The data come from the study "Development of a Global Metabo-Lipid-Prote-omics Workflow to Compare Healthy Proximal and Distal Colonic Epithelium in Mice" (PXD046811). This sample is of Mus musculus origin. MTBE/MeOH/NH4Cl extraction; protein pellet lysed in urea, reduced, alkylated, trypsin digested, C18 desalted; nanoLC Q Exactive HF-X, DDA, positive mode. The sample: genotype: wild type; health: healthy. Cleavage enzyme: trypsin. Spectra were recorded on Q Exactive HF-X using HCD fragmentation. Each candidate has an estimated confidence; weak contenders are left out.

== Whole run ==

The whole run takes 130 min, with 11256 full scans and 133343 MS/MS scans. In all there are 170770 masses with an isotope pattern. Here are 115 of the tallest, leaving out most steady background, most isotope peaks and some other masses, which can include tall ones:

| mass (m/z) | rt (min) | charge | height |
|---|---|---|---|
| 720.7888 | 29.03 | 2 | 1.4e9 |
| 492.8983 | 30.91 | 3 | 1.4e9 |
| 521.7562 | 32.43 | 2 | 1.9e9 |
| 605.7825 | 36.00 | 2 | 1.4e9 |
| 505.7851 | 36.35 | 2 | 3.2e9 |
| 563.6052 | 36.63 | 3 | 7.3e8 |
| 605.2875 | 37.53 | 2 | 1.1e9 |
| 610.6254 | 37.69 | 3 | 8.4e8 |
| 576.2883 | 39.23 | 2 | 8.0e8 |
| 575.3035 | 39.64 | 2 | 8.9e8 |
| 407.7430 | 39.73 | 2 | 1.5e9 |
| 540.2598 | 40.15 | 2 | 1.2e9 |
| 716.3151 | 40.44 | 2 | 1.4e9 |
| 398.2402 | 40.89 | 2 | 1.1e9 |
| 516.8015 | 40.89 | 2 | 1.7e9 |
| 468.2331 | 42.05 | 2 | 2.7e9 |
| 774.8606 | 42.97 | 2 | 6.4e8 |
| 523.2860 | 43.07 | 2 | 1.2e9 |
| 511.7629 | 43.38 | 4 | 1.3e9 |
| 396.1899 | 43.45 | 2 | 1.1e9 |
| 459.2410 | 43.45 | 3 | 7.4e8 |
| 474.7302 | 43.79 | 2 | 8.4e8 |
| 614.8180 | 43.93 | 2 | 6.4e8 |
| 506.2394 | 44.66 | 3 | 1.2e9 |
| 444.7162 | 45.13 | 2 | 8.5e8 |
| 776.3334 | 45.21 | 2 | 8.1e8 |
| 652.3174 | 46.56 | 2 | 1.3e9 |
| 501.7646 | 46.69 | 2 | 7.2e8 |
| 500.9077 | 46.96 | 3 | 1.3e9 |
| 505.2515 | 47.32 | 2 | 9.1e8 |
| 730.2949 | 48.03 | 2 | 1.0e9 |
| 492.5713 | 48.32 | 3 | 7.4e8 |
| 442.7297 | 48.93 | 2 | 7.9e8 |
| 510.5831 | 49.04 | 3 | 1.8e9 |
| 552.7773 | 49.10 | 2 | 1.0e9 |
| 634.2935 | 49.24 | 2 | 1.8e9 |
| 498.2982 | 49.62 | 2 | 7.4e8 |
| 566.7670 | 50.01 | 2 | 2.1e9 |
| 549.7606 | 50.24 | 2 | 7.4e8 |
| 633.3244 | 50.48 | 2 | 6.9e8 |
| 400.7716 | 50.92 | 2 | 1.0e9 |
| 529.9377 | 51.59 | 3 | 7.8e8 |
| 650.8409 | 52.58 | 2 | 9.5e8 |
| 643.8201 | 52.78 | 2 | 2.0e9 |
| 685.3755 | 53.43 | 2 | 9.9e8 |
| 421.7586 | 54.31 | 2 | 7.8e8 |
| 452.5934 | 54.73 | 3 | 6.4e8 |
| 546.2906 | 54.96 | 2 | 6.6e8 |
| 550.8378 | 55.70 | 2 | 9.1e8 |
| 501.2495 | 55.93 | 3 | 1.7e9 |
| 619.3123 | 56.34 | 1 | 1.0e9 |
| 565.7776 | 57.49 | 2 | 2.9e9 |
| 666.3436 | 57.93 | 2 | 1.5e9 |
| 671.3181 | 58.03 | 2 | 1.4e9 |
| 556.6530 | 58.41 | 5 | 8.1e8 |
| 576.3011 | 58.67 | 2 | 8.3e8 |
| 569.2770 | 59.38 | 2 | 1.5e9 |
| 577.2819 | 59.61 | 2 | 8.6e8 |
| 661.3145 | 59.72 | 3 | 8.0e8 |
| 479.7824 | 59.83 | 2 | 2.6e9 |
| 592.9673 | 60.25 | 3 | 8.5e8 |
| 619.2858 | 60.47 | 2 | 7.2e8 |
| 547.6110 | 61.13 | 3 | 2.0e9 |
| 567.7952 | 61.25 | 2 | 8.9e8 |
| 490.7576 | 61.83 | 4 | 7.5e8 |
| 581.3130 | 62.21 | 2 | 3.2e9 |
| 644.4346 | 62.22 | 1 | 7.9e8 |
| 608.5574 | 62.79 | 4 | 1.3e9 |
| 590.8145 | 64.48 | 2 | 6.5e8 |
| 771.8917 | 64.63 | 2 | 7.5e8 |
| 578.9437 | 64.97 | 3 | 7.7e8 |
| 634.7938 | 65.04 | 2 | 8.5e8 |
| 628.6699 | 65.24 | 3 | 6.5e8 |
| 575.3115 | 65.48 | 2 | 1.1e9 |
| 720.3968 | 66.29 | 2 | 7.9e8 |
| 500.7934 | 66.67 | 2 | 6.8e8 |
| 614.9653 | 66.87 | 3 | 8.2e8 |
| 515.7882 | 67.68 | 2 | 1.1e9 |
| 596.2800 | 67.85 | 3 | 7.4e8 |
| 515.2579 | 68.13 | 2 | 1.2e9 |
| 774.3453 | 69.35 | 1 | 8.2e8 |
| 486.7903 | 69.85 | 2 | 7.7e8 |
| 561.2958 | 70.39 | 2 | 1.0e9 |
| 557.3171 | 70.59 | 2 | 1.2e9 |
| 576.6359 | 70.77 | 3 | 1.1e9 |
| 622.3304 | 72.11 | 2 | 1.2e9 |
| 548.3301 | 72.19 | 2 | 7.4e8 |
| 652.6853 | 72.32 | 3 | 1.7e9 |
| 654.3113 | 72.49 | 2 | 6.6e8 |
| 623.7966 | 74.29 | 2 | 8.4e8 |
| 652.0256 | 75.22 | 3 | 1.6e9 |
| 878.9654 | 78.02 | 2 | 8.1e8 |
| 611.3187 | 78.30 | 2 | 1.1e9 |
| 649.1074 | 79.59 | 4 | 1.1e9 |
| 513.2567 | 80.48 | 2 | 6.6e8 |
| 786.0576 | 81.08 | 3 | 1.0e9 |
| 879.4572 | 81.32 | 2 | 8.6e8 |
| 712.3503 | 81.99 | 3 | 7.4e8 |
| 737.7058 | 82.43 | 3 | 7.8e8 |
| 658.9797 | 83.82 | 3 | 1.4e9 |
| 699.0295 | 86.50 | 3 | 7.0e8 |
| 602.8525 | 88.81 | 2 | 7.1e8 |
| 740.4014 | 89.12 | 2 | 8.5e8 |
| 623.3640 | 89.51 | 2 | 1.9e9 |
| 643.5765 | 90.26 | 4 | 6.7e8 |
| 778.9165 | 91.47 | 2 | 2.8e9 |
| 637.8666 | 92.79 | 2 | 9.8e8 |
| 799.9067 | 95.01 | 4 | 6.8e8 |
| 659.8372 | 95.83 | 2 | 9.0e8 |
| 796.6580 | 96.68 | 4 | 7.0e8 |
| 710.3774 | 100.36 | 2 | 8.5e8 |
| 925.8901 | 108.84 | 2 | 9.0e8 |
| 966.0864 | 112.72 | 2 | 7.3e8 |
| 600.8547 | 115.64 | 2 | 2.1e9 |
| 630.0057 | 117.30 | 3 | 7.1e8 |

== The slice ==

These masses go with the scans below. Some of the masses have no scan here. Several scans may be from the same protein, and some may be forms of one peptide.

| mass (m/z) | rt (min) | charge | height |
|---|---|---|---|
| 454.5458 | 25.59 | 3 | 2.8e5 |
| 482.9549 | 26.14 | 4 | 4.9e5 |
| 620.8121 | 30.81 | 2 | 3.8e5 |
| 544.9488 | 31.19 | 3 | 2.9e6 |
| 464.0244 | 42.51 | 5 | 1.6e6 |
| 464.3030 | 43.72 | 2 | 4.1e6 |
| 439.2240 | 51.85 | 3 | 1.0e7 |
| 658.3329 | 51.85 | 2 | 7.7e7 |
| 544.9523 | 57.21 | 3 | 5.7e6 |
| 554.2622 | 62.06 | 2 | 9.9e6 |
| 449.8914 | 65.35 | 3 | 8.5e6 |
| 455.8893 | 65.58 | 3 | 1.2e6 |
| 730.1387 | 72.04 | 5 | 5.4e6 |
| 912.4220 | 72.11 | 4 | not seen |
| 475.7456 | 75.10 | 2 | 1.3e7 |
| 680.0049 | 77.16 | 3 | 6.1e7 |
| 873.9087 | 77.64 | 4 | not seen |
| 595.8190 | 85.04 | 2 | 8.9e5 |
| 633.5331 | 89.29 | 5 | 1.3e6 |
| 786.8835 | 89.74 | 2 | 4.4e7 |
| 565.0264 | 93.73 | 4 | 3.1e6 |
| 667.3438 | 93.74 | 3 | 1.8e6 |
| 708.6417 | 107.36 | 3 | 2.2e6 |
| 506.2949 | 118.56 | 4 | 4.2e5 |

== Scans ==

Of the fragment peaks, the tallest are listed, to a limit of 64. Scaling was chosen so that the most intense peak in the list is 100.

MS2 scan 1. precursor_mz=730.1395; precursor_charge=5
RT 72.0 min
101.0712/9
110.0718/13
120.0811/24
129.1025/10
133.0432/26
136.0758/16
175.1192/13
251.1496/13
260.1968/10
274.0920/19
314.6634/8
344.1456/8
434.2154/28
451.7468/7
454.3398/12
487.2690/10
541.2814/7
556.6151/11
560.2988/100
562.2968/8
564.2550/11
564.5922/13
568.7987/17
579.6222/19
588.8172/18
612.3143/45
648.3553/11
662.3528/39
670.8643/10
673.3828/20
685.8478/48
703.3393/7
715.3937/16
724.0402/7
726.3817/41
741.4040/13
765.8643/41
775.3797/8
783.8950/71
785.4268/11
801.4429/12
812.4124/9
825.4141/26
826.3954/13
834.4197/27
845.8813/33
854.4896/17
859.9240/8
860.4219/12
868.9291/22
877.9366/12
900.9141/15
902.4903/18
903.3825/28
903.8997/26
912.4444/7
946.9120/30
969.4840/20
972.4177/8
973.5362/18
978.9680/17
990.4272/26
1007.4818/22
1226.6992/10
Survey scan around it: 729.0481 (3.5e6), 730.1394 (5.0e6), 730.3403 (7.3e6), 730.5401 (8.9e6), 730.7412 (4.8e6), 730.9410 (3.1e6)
Interpretation: RYNPPIIHQGFQDTSSDC[+57.0215]C[+57.0215]FSYATQIPC[+57.0215]KR (high)
Source protein: C-C motif chemokine 6 (Ccl6, P27784)
Assigned peaks: 101.0712 [Imm-Q] | 110.0718 [Imm-H] | 120.0811 [Imm-F] | 133.0432 [Imm-C(cam)] | 136.0758 [Imm-Y] | 175.1192 [y1+] | 251.1496 [int IH] | 314.6634 [b5++] | 434.2154 [b3+] | 451.7468 [y7++] | 487.2690 [y8++] | 556.6151 [b14+++] | 560.2988 [y4+] | 564.2550 [y13+++] | 564.5922 [y13+++ M+1] | 568.7987 [y9++] | 588.8172 [b10++] | 612.3143 [y10++] | 662.3528 [b11++] | 673.3828 [y5+] | 685.8478 [y11++] | 726.3817 [b12++] | 741.4040 [b6+] | 765.8643 [y12++] | 775.3797 [b13-NH3++] | 783.8950 [b13++] | 801.4429 [y6+] | 825.4141 [b14-H2O++] | 834.4197 [b14++] | 845.8813 [y13++] | 854.4896 [b7+] | 868.9291 [b15-H2O++] | 877.9366 [b15++] | 902.4903 [y7+] | 912.4444 [b16-H2O++] | 946.9120 [y15++] | 978.9680 [b17++] | 990.4272 [y16++]

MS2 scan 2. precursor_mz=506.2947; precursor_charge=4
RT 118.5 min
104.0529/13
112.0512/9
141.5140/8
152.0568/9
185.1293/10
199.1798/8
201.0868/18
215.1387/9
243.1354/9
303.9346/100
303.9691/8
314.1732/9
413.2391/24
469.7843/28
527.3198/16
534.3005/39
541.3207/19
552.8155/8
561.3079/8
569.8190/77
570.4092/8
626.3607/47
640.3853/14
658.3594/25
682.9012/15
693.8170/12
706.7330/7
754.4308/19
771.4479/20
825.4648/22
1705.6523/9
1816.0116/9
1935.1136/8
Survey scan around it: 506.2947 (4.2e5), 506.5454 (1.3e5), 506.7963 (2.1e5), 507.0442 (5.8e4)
Interpretation: LTQLAMLLAEIANVTHRK (high)
Source protein: Protein angel homolog 2 (Angel2, Q8K1C0)
Assigned peaks: 104.0529 [Imm-M] | 185.1293 [int LA] | 201.0868 [int AE] | 215.1387 [b2+] | 243.1354 [int EI] | 314.1732 [int LAE] | 413.2391 [y7++] | 469.7843 [y8++] | 527.3198 [b5+] | 534.3005 [y9++] | 541.3207 [y4+] | 561.3079 [y10-NH3++] | 569.8190 [y10++] | 626.3607 [y11++] | 640.3853 [y5+] | 658.3594 [b6+] | 682.9012 [y12++] | 754.4308 [y6+] | 771.4479 [b7+] | 825.4648 [y7+]

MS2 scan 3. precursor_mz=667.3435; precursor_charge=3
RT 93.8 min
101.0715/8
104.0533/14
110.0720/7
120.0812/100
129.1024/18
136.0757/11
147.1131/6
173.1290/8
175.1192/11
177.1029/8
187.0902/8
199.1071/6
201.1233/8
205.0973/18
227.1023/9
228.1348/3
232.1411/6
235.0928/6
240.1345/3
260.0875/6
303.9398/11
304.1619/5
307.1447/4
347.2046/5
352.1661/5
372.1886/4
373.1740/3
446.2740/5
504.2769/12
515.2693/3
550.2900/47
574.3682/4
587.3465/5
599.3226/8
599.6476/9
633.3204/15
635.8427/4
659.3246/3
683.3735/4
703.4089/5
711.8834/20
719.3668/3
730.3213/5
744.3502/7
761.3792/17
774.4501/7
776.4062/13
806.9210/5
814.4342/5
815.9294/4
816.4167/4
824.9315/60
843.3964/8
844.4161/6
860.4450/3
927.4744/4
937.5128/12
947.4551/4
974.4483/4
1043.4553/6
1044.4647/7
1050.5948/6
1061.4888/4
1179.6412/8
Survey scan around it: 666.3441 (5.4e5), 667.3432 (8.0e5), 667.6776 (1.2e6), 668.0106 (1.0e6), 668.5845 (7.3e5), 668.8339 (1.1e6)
Interpretation: FGFPEGSVELYAEKVATR (high)
Source protein: Small ribosomal subunit protein uS3 (Rps3, P62908)
Assigned peaks: 120.0812 [Imm-F] | 136.0757 [Imm-Y] | 175.1192 [y1+] | 177.1029 [a2+] | 199.1071 [int PE-CO] | 205.0973 [b2+] | 227.1023 [int PE] | 347.2046 [y3+] | 352.1661 [b3+] | 373.1740 [int EGSV] | 446.2740 [y4+] | 550.2900 [y15+++] | 574.3682 [y5+] | 683.3735 [y12++] | 703.4089 [y6+] | 711.8834 [y13++] | 774.4501 [y7+] | 776.4062 [y14++] | 815.9294 [y15-H2O++] | 816.4167 [y15-NH3++] | 824.9315 [y15++] | 937.5128 [y8+] | 1050.5948 [y9+] | 1179.6412 [y10+]

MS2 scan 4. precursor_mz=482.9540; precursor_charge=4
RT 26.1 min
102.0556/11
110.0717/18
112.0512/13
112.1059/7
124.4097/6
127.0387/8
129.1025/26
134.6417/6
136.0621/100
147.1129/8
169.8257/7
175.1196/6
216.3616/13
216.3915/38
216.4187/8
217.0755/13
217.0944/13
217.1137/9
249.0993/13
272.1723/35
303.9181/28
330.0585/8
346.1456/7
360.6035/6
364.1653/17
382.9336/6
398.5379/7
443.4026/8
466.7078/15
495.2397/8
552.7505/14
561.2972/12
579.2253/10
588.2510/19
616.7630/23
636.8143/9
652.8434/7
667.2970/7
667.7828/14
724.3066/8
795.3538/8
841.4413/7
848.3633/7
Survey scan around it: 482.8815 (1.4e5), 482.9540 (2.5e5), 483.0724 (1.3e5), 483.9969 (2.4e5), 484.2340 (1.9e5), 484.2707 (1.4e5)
Interpretation: QHNTDTGGADHAC[+57.0215]SIC[+57.0215]GK (fairly high)
Source protein: Ras-responsive element-binding protein 1 (Rreb1, Q3UH06)
Assigned peaks: 110.0717 [Imm-H] | 129.1025 [y1-H2O+] | 147.1129 [y1+] | 249.0993 [b2-NH3+] | 364.1653 [y3+] | 466.7078 [y8++] | 588.2510 [y11++] | 616.7630 [y12++] | 724.3066 [y6+] | 795.3538 [y7+]

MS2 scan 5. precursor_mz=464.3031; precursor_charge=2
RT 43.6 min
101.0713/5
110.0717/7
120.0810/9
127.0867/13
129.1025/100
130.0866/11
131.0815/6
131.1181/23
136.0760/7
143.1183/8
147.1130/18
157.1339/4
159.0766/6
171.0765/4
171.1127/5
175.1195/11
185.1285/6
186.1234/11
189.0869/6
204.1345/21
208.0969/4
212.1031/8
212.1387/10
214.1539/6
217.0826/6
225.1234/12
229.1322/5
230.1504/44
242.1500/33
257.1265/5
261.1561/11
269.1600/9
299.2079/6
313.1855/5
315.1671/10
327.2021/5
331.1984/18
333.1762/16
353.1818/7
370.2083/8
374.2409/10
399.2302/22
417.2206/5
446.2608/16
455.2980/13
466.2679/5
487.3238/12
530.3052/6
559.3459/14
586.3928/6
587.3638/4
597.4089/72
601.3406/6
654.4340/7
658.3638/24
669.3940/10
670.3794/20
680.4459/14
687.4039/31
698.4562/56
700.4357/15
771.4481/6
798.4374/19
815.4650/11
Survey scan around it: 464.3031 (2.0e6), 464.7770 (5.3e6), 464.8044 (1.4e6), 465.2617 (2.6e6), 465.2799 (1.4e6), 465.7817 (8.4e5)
Interpretation: TKTPVLIR (fairly high)
Source protein: Isoleucine--tRNA ligase, mitochondrial (Iars2, Q8BIJ6)
Assigned peaks: 175.1195 [y1+] | 212.1387 [b2-H2O+] | 230.1504 [b2+] | 299.2079 [y5++] | 313.1855 [b3-H2O+] | 327.2021 [int KTP] | 331.1984 [b3+] | 455.2980 [prec-H2O++] | 597.4089 [y5+] | 680.4459 [y6-H2O+] | 698.4562 [y6+]
Probable second peptide in the scan: IQQIIEGK [z=2] - 147.1130 [y1+] | 204.1345 [y2+] | 242.1500 [b2+] | 333.1762 [y3+] | 370.2083 [b3+] | 446.2608 [y4+] | 559.3459 [y5+] | 687.4039 [y6+] | 815.4650 [y7+]

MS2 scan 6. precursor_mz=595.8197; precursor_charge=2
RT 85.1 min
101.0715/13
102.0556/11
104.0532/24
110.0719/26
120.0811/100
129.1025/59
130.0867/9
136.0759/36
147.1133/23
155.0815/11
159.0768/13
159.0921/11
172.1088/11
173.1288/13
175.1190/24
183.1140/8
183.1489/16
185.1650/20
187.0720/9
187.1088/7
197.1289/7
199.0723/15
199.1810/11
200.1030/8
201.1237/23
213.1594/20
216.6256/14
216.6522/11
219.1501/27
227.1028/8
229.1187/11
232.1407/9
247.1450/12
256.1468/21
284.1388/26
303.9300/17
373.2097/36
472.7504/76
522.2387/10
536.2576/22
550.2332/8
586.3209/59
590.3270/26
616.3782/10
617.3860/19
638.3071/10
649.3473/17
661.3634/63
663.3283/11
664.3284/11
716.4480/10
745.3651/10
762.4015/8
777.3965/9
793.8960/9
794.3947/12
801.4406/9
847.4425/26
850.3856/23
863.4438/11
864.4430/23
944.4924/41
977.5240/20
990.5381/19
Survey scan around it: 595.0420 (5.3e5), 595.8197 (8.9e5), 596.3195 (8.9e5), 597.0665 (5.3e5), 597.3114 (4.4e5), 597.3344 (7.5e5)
Interpretation: VFPWASSLQR (fairly high)
Source protein: Ras-responsive element-binding protein 1 (Rreb1, Q3UH06)
Assigned peaks: 101.0715 [Imm-Q] | 120.0811 [Imm-F] | 159.0921 [Imm-W] | 175.1190 [y1+] | 219.1501 [a2+] | 247.1450 [b2+] | 472.7504 [y8++] | 590.3270 [y5+] | 661.3634 [y6+] | 847.4425 [y7+] | 944.4924 [y8+]

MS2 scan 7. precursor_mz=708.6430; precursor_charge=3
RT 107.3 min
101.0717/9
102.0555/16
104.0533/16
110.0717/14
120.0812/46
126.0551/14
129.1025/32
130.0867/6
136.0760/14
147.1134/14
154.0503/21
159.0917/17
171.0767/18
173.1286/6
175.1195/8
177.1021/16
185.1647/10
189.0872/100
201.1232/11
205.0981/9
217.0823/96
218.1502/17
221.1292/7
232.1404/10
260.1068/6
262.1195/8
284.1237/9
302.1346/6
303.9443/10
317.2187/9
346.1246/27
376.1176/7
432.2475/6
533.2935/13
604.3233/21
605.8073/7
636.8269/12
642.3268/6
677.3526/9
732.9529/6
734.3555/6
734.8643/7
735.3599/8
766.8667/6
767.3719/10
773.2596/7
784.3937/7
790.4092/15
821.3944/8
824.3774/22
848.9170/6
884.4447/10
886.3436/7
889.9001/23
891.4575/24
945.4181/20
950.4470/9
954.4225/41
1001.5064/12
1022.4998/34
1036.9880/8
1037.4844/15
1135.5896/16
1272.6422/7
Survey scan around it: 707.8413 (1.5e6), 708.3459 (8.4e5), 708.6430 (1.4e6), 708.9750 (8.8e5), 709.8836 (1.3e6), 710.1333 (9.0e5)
Interpretation: SEEMDMEHIMTWATDVAK (high)
Source protein: Mitogen-activated protein kinase kinase kinase 20 (Map3k20, Q9ESL4)
Assigned peaks: 102.0555 [Imm-E] | 104.0533 [Imm-M] | 110.0717 [Imm-H] | 129.1025 [y1-H2O+] | 130.0867 [y1-NH3+] | 147.1134 [y1+] | 159.0917 [Imm-W] | 189.0872 [a2+] | 201.1232 [y2-NH3+] | 217.0823 [b2+] | 218.1502 [y2+] | 317.2187 [y3+] | 346.1246 [b3+] | 376.1176 [int EMD] | 432.2475 [y4+] | 533.2935 [y5+] | 636.8269 [y11++] | 766.8667 [y13++] | 767.3719 [y13++ M+1] | 790.4092 [y7+] | 824.3774 [y14++] | 889.9001 [y15++] | 891.4575 [y8+] | 945.4181 [y16-H2O++] | 954.4225 [y16++] | 1022.4998 [y9+] | 1135.5896 [y10+] | 1272.6422 [y11+]

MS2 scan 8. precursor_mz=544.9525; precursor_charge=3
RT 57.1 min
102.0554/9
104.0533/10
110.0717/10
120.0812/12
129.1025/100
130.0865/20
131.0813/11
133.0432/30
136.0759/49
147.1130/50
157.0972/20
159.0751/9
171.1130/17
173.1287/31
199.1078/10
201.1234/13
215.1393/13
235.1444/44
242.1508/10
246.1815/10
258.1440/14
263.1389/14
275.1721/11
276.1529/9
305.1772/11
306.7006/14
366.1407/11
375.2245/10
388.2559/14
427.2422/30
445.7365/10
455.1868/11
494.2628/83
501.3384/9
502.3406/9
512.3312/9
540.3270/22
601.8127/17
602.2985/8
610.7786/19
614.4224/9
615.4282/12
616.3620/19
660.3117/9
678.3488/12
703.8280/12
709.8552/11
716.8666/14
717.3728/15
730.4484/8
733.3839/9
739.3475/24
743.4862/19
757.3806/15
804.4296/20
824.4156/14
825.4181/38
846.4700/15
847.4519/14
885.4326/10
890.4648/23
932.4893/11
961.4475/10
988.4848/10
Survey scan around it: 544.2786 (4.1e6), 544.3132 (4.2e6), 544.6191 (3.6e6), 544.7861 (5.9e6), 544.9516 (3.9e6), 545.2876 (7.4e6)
Interpretation: RAAQLC[+57.0215]GAGMAAVVEK at M+1 (fairly high)
Assigned peaks: 102.0554 [Imm-E] | 104.0533 [Imm-M] | 129.1025 [y1-H2O+] | 130.0865 [y1-NH3+] | 133.0432 [Imm-C(cam)] | 147.1130 [y1+] | 242.1508 [int AAV] | 258.1440 [y2-H2O+] | 276.1529 [y2+] | 375.2245 [y3+] | 427.2422 [b4+] | 512.3312 [a5+] | 540.3270 [b5+] | 616.3620 [y6+] | 757.3806 [b7+] | 804.4296 [y8+] | 885.4326 [b9+] | 932.4893 [y10+]

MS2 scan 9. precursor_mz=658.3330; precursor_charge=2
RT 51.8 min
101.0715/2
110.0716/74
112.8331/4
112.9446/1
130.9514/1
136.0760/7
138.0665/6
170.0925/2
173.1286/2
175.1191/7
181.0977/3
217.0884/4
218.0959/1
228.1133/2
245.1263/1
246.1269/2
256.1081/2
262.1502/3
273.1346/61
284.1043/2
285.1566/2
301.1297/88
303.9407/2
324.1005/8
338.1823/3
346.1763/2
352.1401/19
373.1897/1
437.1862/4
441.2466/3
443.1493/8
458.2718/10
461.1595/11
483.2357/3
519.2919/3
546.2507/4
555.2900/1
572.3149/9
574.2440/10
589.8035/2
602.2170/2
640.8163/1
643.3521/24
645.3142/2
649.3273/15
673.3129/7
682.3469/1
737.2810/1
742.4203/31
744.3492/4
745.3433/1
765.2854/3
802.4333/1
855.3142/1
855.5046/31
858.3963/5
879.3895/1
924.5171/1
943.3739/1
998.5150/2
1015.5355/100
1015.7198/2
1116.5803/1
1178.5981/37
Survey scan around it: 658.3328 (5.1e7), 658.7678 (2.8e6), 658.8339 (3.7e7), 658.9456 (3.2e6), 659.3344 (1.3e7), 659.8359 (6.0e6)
Interpretation: HYC[+57.0215]IVANPVSR (high)
Source protein: Major vault protein (Mvp, Q9EQK5)
Assigned peaks: 110.0716 [Imm-H] | 136.0760 [Imm-Y] | 175.1191 [y1+] | 245.1263 [y2-NH3+] | 262.1502 [y2+] | 273.1346 [a2+] | 285.1566 [int VAN] | 301.1297 [b2+] | 324.1005 [int YC[+57.0215]] | 373.1897 [int C[+57.0215]IV] | 437.1862 [int YC[+57.0215]I] | 441.2466 [y4-NH3+] | 443.1493 [b3-H2O+] | 458.2718 [y4+] | 461.1595 [b3+] | 546.2507 [a4+] | 555.2900 [y5-NH3+] | 572.3149 [y5+] | 574.2440 [b4+] | 589.8035 [y10++] | 643.3521 [y6+] | 645.3142 [a5+] | 649.3273 [prec-H2O++] | 673.3129 [b5+] | 742.4203 [y7+] | 744.3492 [b6+] | 855.5046 [y8+] | 858.3963 [b7+] | 998.5150 [y9-NH3+] | 1015.5355 [y9+] | 1178.5981 [y10+]

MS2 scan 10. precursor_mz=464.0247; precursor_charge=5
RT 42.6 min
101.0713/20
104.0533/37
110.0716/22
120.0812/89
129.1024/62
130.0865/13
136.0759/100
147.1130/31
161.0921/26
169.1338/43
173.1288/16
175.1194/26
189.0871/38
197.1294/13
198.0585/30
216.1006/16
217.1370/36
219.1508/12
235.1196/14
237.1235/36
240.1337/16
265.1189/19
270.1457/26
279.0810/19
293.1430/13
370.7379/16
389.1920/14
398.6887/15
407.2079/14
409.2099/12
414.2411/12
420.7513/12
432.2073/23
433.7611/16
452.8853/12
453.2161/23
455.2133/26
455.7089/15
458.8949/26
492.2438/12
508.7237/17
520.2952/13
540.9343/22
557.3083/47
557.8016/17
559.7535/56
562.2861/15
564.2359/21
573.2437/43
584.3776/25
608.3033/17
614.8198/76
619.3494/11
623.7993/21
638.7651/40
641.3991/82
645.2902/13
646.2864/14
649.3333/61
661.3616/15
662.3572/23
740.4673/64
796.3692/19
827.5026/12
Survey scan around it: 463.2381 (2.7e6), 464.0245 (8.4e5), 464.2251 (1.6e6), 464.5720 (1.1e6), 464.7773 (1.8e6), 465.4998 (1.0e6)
Interpretation: APHDFQFVQKPDESGPHSHR (fairly high)
Source protein: Dipeptidyl peptidase 9 (Dpp9, Q8BVG4)
Assigned peaks: 101.0713 [Imm-Q] | 110.0716 [Imm-H] | 120.0812 [Imm-F] | 175.1194 [y1+] | 389.1920 [y7++] | 540.9343 [y14+++] | 559.7535 [y10++] | 623.7993 [y11++]
Probable second peptide in the scan: TSVGPVIQK [z=2] - 147.1130 [y1+] | 189.0871 [b2+] | 584.3776 [y5+] | 641.3991 [y6+] | 740.4673 [y7+] | 827.5026 [y8+]

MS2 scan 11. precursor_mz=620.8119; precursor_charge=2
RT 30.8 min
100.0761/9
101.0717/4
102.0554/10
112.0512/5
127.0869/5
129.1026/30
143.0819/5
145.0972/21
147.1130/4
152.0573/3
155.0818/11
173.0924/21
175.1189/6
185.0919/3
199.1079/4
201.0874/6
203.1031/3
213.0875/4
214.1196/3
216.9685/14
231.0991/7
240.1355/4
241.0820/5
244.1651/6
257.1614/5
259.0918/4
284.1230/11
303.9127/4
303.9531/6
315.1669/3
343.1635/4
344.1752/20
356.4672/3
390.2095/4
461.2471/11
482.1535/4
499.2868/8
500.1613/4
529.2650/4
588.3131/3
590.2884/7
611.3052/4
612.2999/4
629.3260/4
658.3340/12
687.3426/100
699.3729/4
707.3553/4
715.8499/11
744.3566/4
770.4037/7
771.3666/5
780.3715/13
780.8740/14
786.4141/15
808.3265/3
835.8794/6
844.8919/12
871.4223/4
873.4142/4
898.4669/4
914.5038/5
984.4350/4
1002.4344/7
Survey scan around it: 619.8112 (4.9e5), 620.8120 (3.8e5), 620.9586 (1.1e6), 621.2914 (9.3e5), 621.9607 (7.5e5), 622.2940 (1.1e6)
Interpretation: AAAEQAAEPSAPK (fairly high)
Source protein: Ras-responsive element-binding protein 1 (Rreb1, Q3UH06)
Assigned peaks: 101.0717 [Imm-Q] | 102.0554 [Imm-E] | 129.1026 [y1-H2O+] | 143.0819 [b2+] | 147.1130 [y1+] | 214.1196 [b3+] | 244.1651 [y2+] | 315.1669 [a4+] | 343.1635 [b4+] | 499.2868 [y5+] | 611.3052 [y6-NH3+] | 612.2999 [prec-NH3++] | 699.3729 [y7+] | 770.4037 [y8+] | 898.4669 [y9+]
Probable second peptide in the scan: ATEEDGSEQKVPEATNR [z=3] - 173.0924 [b2+] | 175.1189 [y1+] | 390.2095 [y3+] | 461.2471 [y4+] | 590.2884 [y5+] | 687.3426 [y6+] | 786.4141 [y7+] | 914.5038 [y8+]

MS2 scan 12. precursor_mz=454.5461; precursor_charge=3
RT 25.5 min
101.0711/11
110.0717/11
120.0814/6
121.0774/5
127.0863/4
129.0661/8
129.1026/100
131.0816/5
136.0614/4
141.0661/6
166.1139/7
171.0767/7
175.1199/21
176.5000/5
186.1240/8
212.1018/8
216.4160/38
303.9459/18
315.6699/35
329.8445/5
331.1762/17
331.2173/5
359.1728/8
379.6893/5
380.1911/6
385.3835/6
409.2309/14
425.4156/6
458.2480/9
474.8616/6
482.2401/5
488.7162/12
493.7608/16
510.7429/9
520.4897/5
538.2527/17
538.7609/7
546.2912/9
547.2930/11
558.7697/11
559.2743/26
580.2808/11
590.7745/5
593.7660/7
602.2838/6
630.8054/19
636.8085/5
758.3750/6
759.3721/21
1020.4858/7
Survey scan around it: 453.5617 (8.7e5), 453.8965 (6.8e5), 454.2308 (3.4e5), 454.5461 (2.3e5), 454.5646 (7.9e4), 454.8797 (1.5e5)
Interpretation: GTQVC[+57.0215]ADPSDRR (high)
Source protein: C-C motif chemokine 6 (Ccl6, P27784)
Assigned peaks: 101.0711 [Imm-Q] | 131.0816 [a2+] | 141.0661 [b2-H2O+] | 166.1139 [y2++] | 175.1199 [y1+] | 315.6699 [y5++] | 331.2173 [y2+] | 359.1728 [y9+++] | 488.7162 [y8++] | 538.2527 [y9++] | 593.7660 [y10-NH3++] | 602.2838 [y10++]

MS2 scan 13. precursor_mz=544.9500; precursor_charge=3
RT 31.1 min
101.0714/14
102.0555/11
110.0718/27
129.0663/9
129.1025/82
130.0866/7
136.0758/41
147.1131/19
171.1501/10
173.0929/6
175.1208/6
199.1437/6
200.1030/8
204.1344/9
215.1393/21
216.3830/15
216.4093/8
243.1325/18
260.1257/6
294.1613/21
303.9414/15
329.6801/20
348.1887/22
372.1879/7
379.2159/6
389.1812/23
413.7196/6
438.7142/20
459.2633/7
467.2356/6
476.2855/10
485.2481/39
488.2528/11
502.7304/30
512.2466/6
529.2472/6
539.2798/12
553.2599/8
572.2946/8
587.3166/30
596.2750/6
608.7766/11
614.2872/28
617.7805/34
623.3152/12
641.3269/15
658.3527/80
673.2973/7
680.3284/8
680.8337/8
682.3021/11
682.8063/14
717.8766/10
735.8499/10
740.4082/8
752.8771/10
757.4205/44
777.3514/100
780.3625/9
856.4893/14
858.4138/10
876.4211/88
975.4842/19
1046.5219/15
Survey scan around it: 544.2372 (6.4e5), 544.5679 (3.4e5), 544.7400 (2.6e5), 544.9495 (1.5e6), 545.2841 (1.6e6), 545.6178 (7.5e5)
Interpretation: KSATAQAVVYEHGSGK (high)
Source protein: Small ribosomal subunit protein uS9m (Mrps9, Q9D7N3)
Assigned peaks: 101.0714 [Imm-Q] | 102.0555 [Imm-E] | 110.0718 [Imm-H] | 129.1025 [y1-H2O+] | 130.0866 [y1-NH3+] | 136.0758 [Imm-Y] | 147.1131 [y1+] | 171.1501 [int VV-CO] | 173.0929 [int AT] | 199.1437 [int VV] | 200.1030 [int AQ] | 204.1344 [y2+] | 260.1257 [int SAT] | 294.1613 [b6++] | 329.6801 [b7++] | 348.1887 [y4+] | 372.1879 [int ATAQ] | 379.2159 [b8++] | 389.1812 [y7++] | 438.7142 [y8++] | 467.2356 [y5-H2O+] | 485.2481 [y5+] | 488.2528 [y9++] | 539.2798 [prec-NH3+++] | 587.3166 [b6+] | 596.2750 [y6-H2O+] | 614.2872 [y6+] | 623.3152 [y12++] | 641.3269 [b7-NH3+] | 658.3527 [b7+] | 752.8771 [y15++] | 757.4205 [b8+] | 777.3514 [y7+] | 856.4893 [b9+] | 858.4138 [y8-H2O+] | 876.4211 [y8+] | 975.4842 [y9+] | 1046.5219 [y10+]

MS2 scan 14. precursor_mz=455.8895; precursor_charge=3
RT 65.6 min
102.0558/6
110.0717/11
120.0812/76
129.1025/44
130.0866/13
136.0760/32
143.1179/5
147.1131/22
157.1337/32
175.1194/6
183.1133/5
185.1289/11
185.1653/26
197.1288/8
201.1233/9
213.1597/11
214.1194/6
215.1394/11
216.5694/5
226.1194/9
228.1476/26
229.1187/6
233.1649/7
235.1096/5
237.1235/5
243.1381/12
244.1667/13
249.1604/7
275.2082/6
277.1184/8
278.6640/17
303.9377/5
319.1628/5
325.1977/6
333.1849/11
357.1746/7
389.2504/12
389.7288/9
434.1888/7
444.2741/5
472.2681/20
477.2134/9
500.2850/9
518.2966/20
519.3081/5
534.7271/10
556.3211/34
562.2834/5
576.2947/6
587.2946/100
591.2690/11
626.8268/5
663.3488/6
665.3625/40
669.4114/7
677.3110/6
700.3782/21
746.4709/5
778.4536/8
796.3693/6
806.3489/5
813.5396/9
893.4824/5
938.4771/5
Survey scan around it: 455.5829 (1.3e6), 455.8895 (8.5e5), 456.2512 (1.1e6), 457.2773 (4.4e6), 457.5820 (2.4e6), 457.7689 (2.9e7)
Interpretation: ALLDFEDKN[+0.9840]GDK (high)
Source protein: Major vault protein (Mvp, Q9EQK5)
Assigned peaks: 102.0558 [Imm-E] | 120.0812 [Imm-F] | 129.1025 [y1-H2O+] | 130.0866 [y1-NH3+] | 147.1131 [y1+] | 157.1337 [a2+] | 185.1289 [b2+] | 319.1628 [y3+] | 434.1888 [y4+] | 477.2134 [y8++] | 534.7271 [y9++] | 562.2834 [y5+] | 591.2690 [y10++] | 677.3110 [y6+] | 806.3489 [y7+]

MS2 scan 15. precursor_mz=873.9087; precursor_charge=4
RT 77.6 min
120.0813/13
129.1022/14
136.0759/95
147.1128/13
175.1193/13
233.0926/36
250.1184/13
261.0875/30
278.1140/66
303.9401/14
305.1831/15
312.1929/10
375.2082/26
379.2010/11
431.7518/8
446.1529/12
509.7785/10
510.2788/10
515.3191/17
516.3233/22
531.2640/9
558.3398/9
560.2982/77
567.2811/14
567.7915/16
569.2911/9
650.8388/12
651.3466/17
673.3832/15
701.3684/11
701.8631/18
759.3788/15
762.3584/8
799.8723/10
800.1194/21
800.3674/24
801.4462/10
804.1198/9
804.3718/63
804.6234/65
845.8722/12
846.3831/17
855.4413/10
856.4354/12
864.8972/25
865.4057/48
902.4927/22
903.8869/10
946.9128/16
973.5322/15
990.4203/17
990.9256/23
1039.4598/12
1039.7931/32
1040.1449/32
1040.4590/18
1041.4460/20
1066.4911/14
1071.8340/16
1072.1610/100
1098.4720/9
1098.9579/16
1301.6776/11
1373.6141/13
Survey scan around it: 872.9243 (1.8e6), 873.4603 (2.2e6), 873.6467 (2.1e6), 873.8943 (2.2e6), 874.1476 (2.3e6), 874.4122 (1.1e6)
Interpretation: YNPPIIHQGFQDTSSDC[+57.0215]C[+57.0215]FSYATQIPC[+57.0215]KR at M+2 (fairly high)
Source protein: C-C motif chemokine 6 (Ccl6, P27784)
Assigned peaks: 120.0813 [Imm-F] | 136.0759 [Imm-Y] | 175.1193 [y1+] | 250.1184 [a2+] | 261.0875 [b2-NH3+] | 278.1140 [b2+] | 558.3398 [int PPIIH] | 560.2982 [y4+] | 673.3832 [y5+] | 799.8723 [b14++] | 800.3674 [b14++ M+1] | 801.4462 [y6+] | 804.1198 [y27++++] | 804.3718 [y27++++ M+1] | 804.6234 [y27++++ M+2] | 845.8722 [y13++] | 902.4927 [y7+] | 946.9128 [y15++] | 973.5322 [y8+] | 990.4203 [y16++] | 990.9256 [y16++ M+1] | 1039.4598 [y26+++] | 1039.7931 [y26+++ M+1] | 1071.8340 [y27+++] | 1072.1610 [y27+++ M+1] | 1098.4720 [y18++]

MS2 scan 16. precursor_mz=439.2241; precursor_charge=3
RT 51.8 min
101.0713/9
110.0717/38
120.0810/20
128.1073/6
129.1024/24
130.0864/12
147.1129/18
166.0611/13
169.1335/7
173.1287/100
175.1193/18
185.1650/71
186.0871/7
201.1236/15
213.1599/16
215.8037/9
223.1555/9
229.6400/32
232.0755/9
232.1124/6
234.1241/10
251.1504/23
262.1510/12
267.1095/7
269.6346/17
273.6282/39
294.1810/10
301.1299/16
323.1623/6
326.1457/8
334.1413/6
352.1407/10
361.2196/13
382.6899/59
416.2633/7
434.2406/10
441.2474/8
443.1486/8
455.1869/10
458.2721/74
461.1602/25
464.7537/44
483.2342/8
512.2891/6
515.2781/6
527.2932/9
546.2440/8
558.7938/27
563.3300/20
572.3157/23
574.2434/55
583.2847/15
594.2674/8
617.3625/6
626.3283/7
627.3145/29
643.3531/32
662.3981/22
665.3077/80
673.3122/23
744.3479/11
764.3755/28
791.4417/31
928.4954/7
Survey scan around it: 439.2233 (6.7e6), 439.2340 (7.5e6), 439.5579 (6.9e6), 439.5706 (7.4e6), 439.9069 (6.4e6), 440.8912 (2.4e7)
Same neutral mass as scan 9, in a different charge state and at about the same time. Recurring here: scan 9's b4+, b5+, b6+, y1+, y2+, y4+, y5+ and y6+.
Interpretation: HYC[+57.0215]IVANPVSR (high)
Source protein: Major vault protein (Mvp, Q9EQK5)
Assigned peaks: 110.0717 [Imm-H] | 175.1193 [y1+] | 229.6400 [y4++] | 262.1510 [y2+] | 301.1299 [b2+] | 361.2196 [y3+] | 441.2474 [y4-NH3+] | 443.1486 [b3-H2O+] | 458.2721 [y4+] | 461.1602 [b3+] | 572.3157 [y5+] | 574.2434 [b4+] | 626.3283 [y6-NH3+] | 643.3531 [y6+] | 673.3122 [b5+] | 744.3479 [b6+]
Probable second peptide in the scan: TVSTHEVFLQR [z=3] - 201.1236 [b2+] | 416.2633 [y3+] | 563.3300 [y4+] | 662.3981 [y5+] | 791.4417 [y6+] | 928.4954 [y7+]

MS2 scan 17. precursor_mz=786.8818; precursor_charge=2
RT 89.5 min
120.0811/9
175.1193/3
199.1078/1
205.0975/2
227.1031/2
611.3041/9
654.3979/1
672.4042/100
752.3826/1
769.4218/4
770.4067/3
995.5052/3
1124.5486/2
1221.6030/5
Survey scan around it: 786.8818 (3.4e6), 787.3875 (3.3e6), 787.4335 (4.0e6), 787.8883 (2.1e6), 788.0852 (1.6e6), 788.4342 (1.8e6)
Against scan 3, the neutral mass is about 427.26 Da lighter. Recurring here: that scan's b2+. Shifted by that mass, divided by the ion's charge: scan 3's y10+ to 752.3826 (y6+ here), y15++ to 611.3041 (y11++ here).
Interpretation: FGFPEGSVELYAEK (fairly high)
Source protein: Small ribosomal subunit protein uS3 (Rps3, P62908)
Assigned peaks: 120.0811 [Imm-F] | 205.0975 [b2+] | 611.3041 [y11++] | 752.3826 [y6+] | 995.5052 [y9+] | 1124.5486 [y10+] | 1221.6030 [y11+]

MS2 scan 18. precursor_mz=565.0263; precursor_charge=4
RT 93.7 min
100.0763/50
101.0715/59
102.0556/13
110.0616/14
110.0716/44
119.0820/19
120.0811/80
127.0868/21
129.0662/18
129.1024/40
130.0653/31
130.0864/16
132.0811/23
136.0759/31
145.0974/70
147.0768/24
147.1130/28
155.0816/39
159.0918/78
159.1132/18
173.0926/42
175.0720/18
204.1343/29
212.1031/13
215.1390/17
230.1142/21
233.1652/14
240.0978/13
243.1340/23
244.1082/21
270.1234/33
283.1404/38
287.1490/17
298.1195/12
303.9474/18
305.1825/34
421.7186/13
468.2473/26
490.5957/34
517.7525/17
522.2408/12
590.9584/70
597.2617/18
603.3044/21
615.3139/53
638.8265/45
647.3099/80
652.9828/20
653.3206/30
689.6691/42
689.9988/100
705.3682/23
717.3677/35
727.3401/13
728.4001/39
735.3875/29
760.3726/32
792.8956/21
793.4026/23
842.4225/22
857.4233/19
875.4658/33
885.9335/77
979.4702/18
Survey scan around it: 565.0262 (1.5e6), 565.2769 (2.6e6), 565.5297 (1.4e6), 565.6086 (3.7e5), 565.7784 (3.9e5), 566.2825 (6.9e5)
Interpretation: ATQWGEDGRPFHFLFYTGK (high)
Source protein: Small ribosomal subunit protein uS9m (Mrps9, Q9D7N3)
Assigned peaks: 101.0715 [Imm-Q] | 102.0556 [Imm-E] | 110.0716 [Imm-H] | 120.0811 [Imm-F] | 129.1024 [y1-H2O+] | 130.0864 [y1-NH3+] | 136.0759 [Imm-Y] | 145.0974 [a2+] | 147.1130 [y1+] | 155.0816 [b2-H2O+] | 159.0918 [Imm-W] | 173.0926 [b2+] | 204.1343 [y2+] | 212.1031 [int TQ-H2O] | 230.1142 [int TQ] | 244.1082 [int WG] | 283.1404 [b3-H2O+] | 305.1825 [y3+] | 468.2473 [y4+] | 490.5957 [y12+++] | 590.9584 [y15+++] | 615.3139 [y5+] | 652.9828 [y16+++] | 653.3206 [y16+++ M+1] | 728.4001 [y6+] | 735.3875 [y12++] | 792.8956 [y13++] | 793.4026 [y13++ M+1] | 857.4233 [y14++] | 875.4658 [y7+] | 885.9335 [y15++]

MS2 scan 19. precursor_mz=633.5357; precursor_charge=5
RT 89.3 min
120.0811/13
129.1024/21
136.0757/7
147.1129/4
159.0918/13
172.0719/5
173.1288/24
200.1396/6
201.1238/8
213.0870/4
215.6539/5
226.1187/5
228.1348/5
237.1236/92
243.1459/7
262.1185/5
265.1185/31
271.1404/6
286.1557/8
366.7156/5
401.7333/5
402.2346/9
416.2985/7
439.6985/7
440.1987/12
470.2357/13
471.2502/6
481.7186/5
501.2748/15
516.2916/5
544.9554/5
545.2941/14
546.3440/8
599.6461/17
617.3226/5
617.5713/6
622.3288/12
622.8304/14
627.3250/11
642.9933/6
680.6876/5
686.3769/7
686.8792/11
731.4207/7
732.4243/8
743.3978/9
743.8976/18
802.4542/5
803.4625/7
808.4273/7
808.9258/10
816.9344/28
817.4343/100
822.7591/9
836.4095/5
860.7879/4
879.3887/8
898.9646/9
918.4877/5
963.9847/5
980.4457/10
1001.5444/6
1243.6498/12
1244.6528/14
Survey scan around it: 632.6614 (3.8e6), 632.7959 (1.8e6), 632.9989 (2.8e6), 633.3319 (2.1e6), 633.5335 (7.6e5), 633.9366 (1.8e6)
Interpretation: SLGNVINPDTIISGGKDHSKEPPYGADILR (low)
Source protein: Isoleucine--tRNA ligase, mitochondrial (Iars2, Q8BIJ6), if the peptide is right
Assigned peaks: 136.0757 [Imm-Y] | 173.1288 [a2+] | 201.1238 [b2+] | 471.2502 [b5+] | 501.2748 [y9++] | 642.9933 [y18+++] | 680.6876 [y19+++] | 822.7591 [y23+++] | 963.9847 [y18++] | 1001.5444 [y9+]

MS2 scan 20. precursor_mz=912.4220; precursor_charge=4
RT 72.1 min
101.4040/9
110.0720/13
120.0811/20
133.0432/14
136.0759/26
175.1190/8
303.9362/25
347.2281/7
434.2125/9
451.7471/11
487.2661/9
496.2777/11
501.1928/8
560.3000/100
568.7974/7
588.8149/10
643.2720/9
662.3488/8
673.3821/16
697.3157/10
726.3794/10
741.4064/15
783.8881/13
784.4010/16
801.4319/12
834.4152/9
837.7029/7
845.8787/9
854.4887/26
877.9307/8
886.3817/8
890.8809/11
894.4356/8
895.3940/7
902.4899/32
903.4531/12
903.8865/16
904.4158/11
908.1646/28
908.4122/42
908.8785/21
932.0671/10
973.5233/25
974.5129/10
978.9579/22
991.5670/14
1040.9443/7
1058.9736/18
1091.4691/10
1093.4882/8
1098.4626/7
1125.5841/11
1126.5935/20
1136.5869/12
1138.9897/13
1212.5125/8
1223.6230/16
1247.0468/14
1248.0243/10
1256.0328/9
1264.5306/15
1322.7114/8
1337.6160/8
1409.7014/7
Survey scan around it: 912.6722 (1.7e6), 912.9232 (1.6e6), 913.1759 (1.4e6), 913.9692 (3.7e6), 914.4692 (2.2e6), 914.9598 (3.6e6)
Same neutral mass as scan 1, at another charge and at about the same time. Recurring here: that scan's y4+, y5+, y6+, y7+, y7++, y8++, y9++ and y13++.
Interpretation: RYNPPIIHQGFQDTSSDC[+57.0215]C[+57.0215]FSYATQIPC[+57.0215]KR (high)
Source protein: C-C motif chemokine 6 (Ccl6, P27784)
Assigned peaks: 110.0720 [Imm-H] | 120.0811 [Imm-F] | 133.0432 [Imm-C(cam)] | 136.0759 [Imm-Y] | 175.1190 [y1+] | 434.2125 [b3+] | 451.7471 [y7++] | 487.2661 [y8++] | 496.2777 [b8++] | 560.3000 [y4+] | 568.7974 [y9++] | 588.8149 [b10++] | 662.3488 [b11++] | 673.3821 [y5+] | 726.3794 [b12++] | 741.4064 [b6+] | 783.8881 [b13++] | 784.4010 [y6-NH3+] | 801.4319 [y6+] | 834.4152 [b14++] | 837.7029 [b21+++] | 845.8787 [y13++] | 854.4887 [b7+] | 877.9307 [b15++] | 902.4899 [y7+] | 908.1646 [prec-NH3++++] | 908.4122 [prec-NH3++++ M+1] | 973.5233 [y8+] | 974.5129 [b8-NH3+] | 978.9579 [b17++] | 1040.9443 [y17++] | 1058.9736 [b18++] | 1098.4626 [y18++] | 1136.5869 [y9+] | 1138.9897 [b19++] | 1212.5125 [b20++] | 1223.6230 [y10+] | 1247.0468 [b21-H2O++] | 1256.0328 [b21++] | 1264.5306 [y21++]

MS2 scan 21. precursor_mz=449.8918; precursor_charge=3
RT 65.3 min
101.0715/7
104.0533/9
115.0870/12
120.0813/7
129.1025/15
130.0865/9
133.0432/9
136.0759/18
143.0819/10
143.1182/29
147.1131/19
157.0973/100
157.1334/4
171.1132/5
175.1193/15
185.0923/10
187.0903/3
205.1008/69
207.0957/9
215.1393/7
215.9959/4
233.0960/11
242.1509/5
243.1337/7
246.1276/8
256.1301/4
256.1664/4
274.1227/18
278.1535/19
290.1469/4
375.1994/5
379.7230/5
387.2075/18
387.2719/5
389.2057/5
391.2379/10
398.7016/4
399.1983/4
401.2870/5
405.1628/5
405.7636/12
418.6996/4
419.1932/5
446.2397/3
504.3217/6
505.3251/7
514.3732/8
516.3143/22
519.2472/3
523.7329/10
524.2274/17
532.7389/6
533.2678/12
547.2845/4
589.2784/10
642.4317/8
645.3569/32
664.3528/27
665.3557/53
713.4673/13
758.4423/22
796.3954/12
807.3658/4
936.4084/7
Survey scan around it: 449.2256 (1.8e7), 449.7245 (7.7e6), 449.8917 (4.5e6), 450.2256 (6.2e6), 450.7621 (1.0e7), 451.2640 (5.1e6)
Interpretation: GLIQEMEKEDR (high)
Source protein: C-C motif chemokine 6 (Ccl6, P27784)
Assigned peaks: 101.0715 [Imm-Q] | 104.0533 [Imm-M] | 143.1182 [a2+] | 171.1132 [b2+] | 175.1193 [y1+] | 290.1469 [y2+] | 419.1932 [y3+] | 523.7329 [y8-H2O++] | 524.2274 [y8-NH3++] | 532.7389 [y8++] | 547.2845 [y4+] | 589.2784 [y9++] | 807.3658 [y6+] | 936.4084 [y7+]

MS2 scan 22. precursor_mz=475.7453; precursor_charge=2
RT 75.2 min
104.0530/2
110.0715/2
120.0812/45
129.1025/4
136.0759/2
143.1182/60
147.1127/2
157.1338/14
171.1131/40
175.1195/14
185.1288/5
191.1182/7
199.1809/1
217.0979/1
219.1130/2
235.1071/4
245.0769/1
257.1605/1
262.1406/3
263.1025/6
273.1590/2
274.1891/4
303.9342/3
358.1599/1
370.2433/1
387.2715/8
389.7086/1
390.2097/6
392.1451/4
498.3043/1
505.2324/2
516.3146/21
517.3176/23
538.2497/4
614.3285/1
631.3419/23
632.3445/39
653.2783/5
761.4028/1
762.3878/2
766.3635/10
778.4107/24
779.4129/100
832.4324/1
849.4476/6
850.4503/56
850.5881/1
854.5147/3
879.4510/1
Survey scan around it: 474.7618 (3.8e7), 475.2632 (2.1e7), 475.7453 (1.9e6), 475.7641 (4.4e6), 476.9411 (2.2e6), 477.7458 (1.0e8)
Relative to scan 14, the neutral mass is about 415.17 Da lighter. Shared peaks include scan 14's b2+ and y1+. Shifted by that mass: that scan's y6+ to 262.1406 (y2+ here).
Interpretation: ALLDFEDK (high)
Source protein: Major vault protein (Mvp, Q9EQK5)
Assigned peaks: 120.0812 [Imm-F] | 129.1025 [y1-H2O+] | 147.1127 [y1+] | 157.1338 [a2+] | 185.1288 [b2+] | 262.1406 [y2+] | 538.2497 [y4+] | 653.2783 [y5+] | 766.3635 [y6+] | 879.4510 [y7+]

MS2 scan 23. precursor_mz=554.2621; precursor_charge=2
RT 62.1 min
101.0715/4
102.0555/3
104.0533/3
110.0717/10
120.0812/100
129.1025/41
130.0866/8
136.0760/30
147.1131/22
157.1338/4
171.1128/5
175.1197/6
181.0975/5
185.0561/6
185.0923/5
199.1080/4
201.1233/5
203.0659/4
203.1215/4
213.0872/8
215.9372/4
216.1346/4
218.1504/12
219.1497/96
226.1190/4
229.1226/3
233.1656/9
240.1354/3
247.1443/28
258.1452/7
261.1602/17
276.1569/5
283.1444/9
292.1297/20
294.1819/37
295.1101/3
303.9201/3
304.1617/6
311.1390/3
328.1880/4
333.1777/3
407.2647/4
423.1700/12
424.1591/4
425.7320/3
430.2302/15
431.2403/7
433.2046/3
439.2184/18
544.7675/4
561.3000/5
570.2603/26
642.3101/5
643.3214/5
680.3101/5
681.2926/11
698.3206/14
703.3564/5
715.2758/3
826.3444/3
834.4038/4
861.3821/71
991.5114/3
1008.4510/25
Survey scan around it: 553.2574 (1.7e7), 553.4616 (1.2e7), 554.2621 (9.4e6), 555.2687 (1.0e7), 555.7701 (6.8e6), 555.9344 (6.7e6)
Interpretation: VFYQMYEK (high)
Source protein: Isoleucine--tRNA ligase, mitochondrial (Iars2, Q8BIJ6)
Assigned peaks: 101.0715 [Imm-Q] | 102.0555 [Imm-E] | 104.0533 [Imm-M] | 120.0812 [Imm-F] | 129.1025 [y1-H2O+] | 130.0866 [y1-NH3+] | 136.0760 [Imm-Y] | 147.1131 [y1+] | 219.1497 [a2+] | 247.1443 [b2+] | 258.1452 [y2-H2O+] | 276.1569 [y2+] | 283.1444 [int FY-CO] | 292.1297 [int YQ] | 295.1101 [int MY] | 311.1390 [int FY] | 423.1700 [int YQM] | 439.2184 [y3+] | 570.2603 [y4+] | 680.3101 [y5-H2O+] | 681.2926 [y5-NH3+] | 698.3206 [y5+] | 861.3821 [y6+] | 1008.4510 [y7+]

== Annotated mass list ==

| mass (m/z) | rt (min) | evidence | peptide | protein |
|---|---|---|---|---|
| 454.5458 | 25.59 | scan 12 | GTQVC[+57.0215]ADPSDRR | Ccl6 |
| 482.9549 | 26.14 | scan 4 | QHNTDTGGADHAC[+57.0215]SIC[+57.0215]GK | Rreb1 |
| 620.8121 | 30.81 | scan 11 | AAAEQAAEPSAPK | Rreb1 |
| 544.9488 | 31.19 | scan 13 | KSATAQAVVYEHGSGK | Mrps9 |
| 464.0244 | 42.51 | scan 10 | APHDFQFVQKPDESGPHSHR | Dpp9 |
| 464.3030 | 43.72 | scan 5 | TKTPVLIR | Iars2 |
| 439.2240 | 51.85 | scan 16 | HYC[+57.0215]IVANPVSR | Mvp |
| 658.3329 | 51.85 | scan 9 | HYC[+57.0215]IVANPVSR | Mvp |
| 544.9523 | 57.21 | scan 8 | RAAQLC[+57.0215]GAGMAAVVEK at M+1 | - |
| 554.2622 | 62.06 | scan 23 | VFYQMYEK | Iars2 |
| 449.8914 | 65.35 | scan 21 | GLIQEMEKEDR | Ccl6 |
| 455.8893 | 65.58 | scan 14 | ALLDFEDKN[+0.9840]GDK | Mvp |
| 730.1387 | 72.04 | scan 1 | RYNPPIIHQGFQDTSSDC[+57.0215]C[+57.0215]FSYATQIPC[+57.0215]KR | Ccl6 |
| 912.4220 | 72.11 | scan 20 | RYNPPIIHQGFQDTSSDC[+57.0215]C[+57.0215]FSYATQIPC[+57.0215]KR | Ccl6 |
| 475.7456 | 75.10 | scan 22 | ALLDFEDK | Mvp |
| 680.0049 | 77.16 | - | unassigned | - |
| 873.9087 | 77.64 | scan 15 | YNPPIIHQGFQDTSSDC[+57.0215]C[+57.0215]FSYATQIPC[+57.0215]KR at M+2 | Ccl6 |
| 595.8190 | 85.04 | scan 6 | VFPWASSLQR | Rreb1 |
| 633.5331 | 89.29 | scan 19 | SLGNVINPDTIISGGKDHSKEPPYGADILR (uncertain) | Iars2, if the peptide is right |
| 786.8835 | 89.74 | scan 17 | FGFPEGSVELYAEK | Rps3 |
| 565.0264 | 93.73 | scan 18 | ATQWGEDGRPFHFLFYTGK | Mrps9 |
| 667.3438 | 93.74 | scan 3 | FGFPEGSVELYAEKVATR | Rps3 |
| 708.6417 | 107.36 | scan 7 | SEEMDMEHIMTWATDVAK | Map3k20 |
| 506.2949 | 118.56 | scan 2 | LTQLAMLLAEIANVTHRK | Angel2 |

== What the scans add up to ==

- Scans 1, 12, 15, 20 and 21: 4 peptides of C-C motif chemokine 6 (Ccl6, P27784). These scans cover residues 22-62 and 85-96 of its 116 residues.
- Scans 3 and 17: 2 peptides of Small ribosomal subunit protein uS3 (Rps3, P62908). These scans cover residues 77-94 of its 243 residues.
- Scans 4, 6 and 11: 3 peptides of Ras-responsive element-binding protein 1 (Rreb1, Q3UH06). These scans cover residues 87-104, 1259-1268 and 1643-1655 of its 1700 residues.
- Scans 5 and 23: 2 peptides of Isoleucine--tRNA ligase, mitochondrial (Iars2, Q8BIJ6). These scans cover residues 226-233 and 469-476 of its 1012 residues. Scan 19 may belong here too.
- Scans 9, 14, 16 and 22: 3 peptides of Major vault protein (Mvp, Q9EQK5). These scans cover residues 57-67 and 125-136 of its 861 residues.
- Scans 13 and 18: 2 peptides of Small ribosomal subunit protein uS9m (Mrps9, Q9D7N3). These scans cover residues 137-155 and 271-286 of its 390 residues.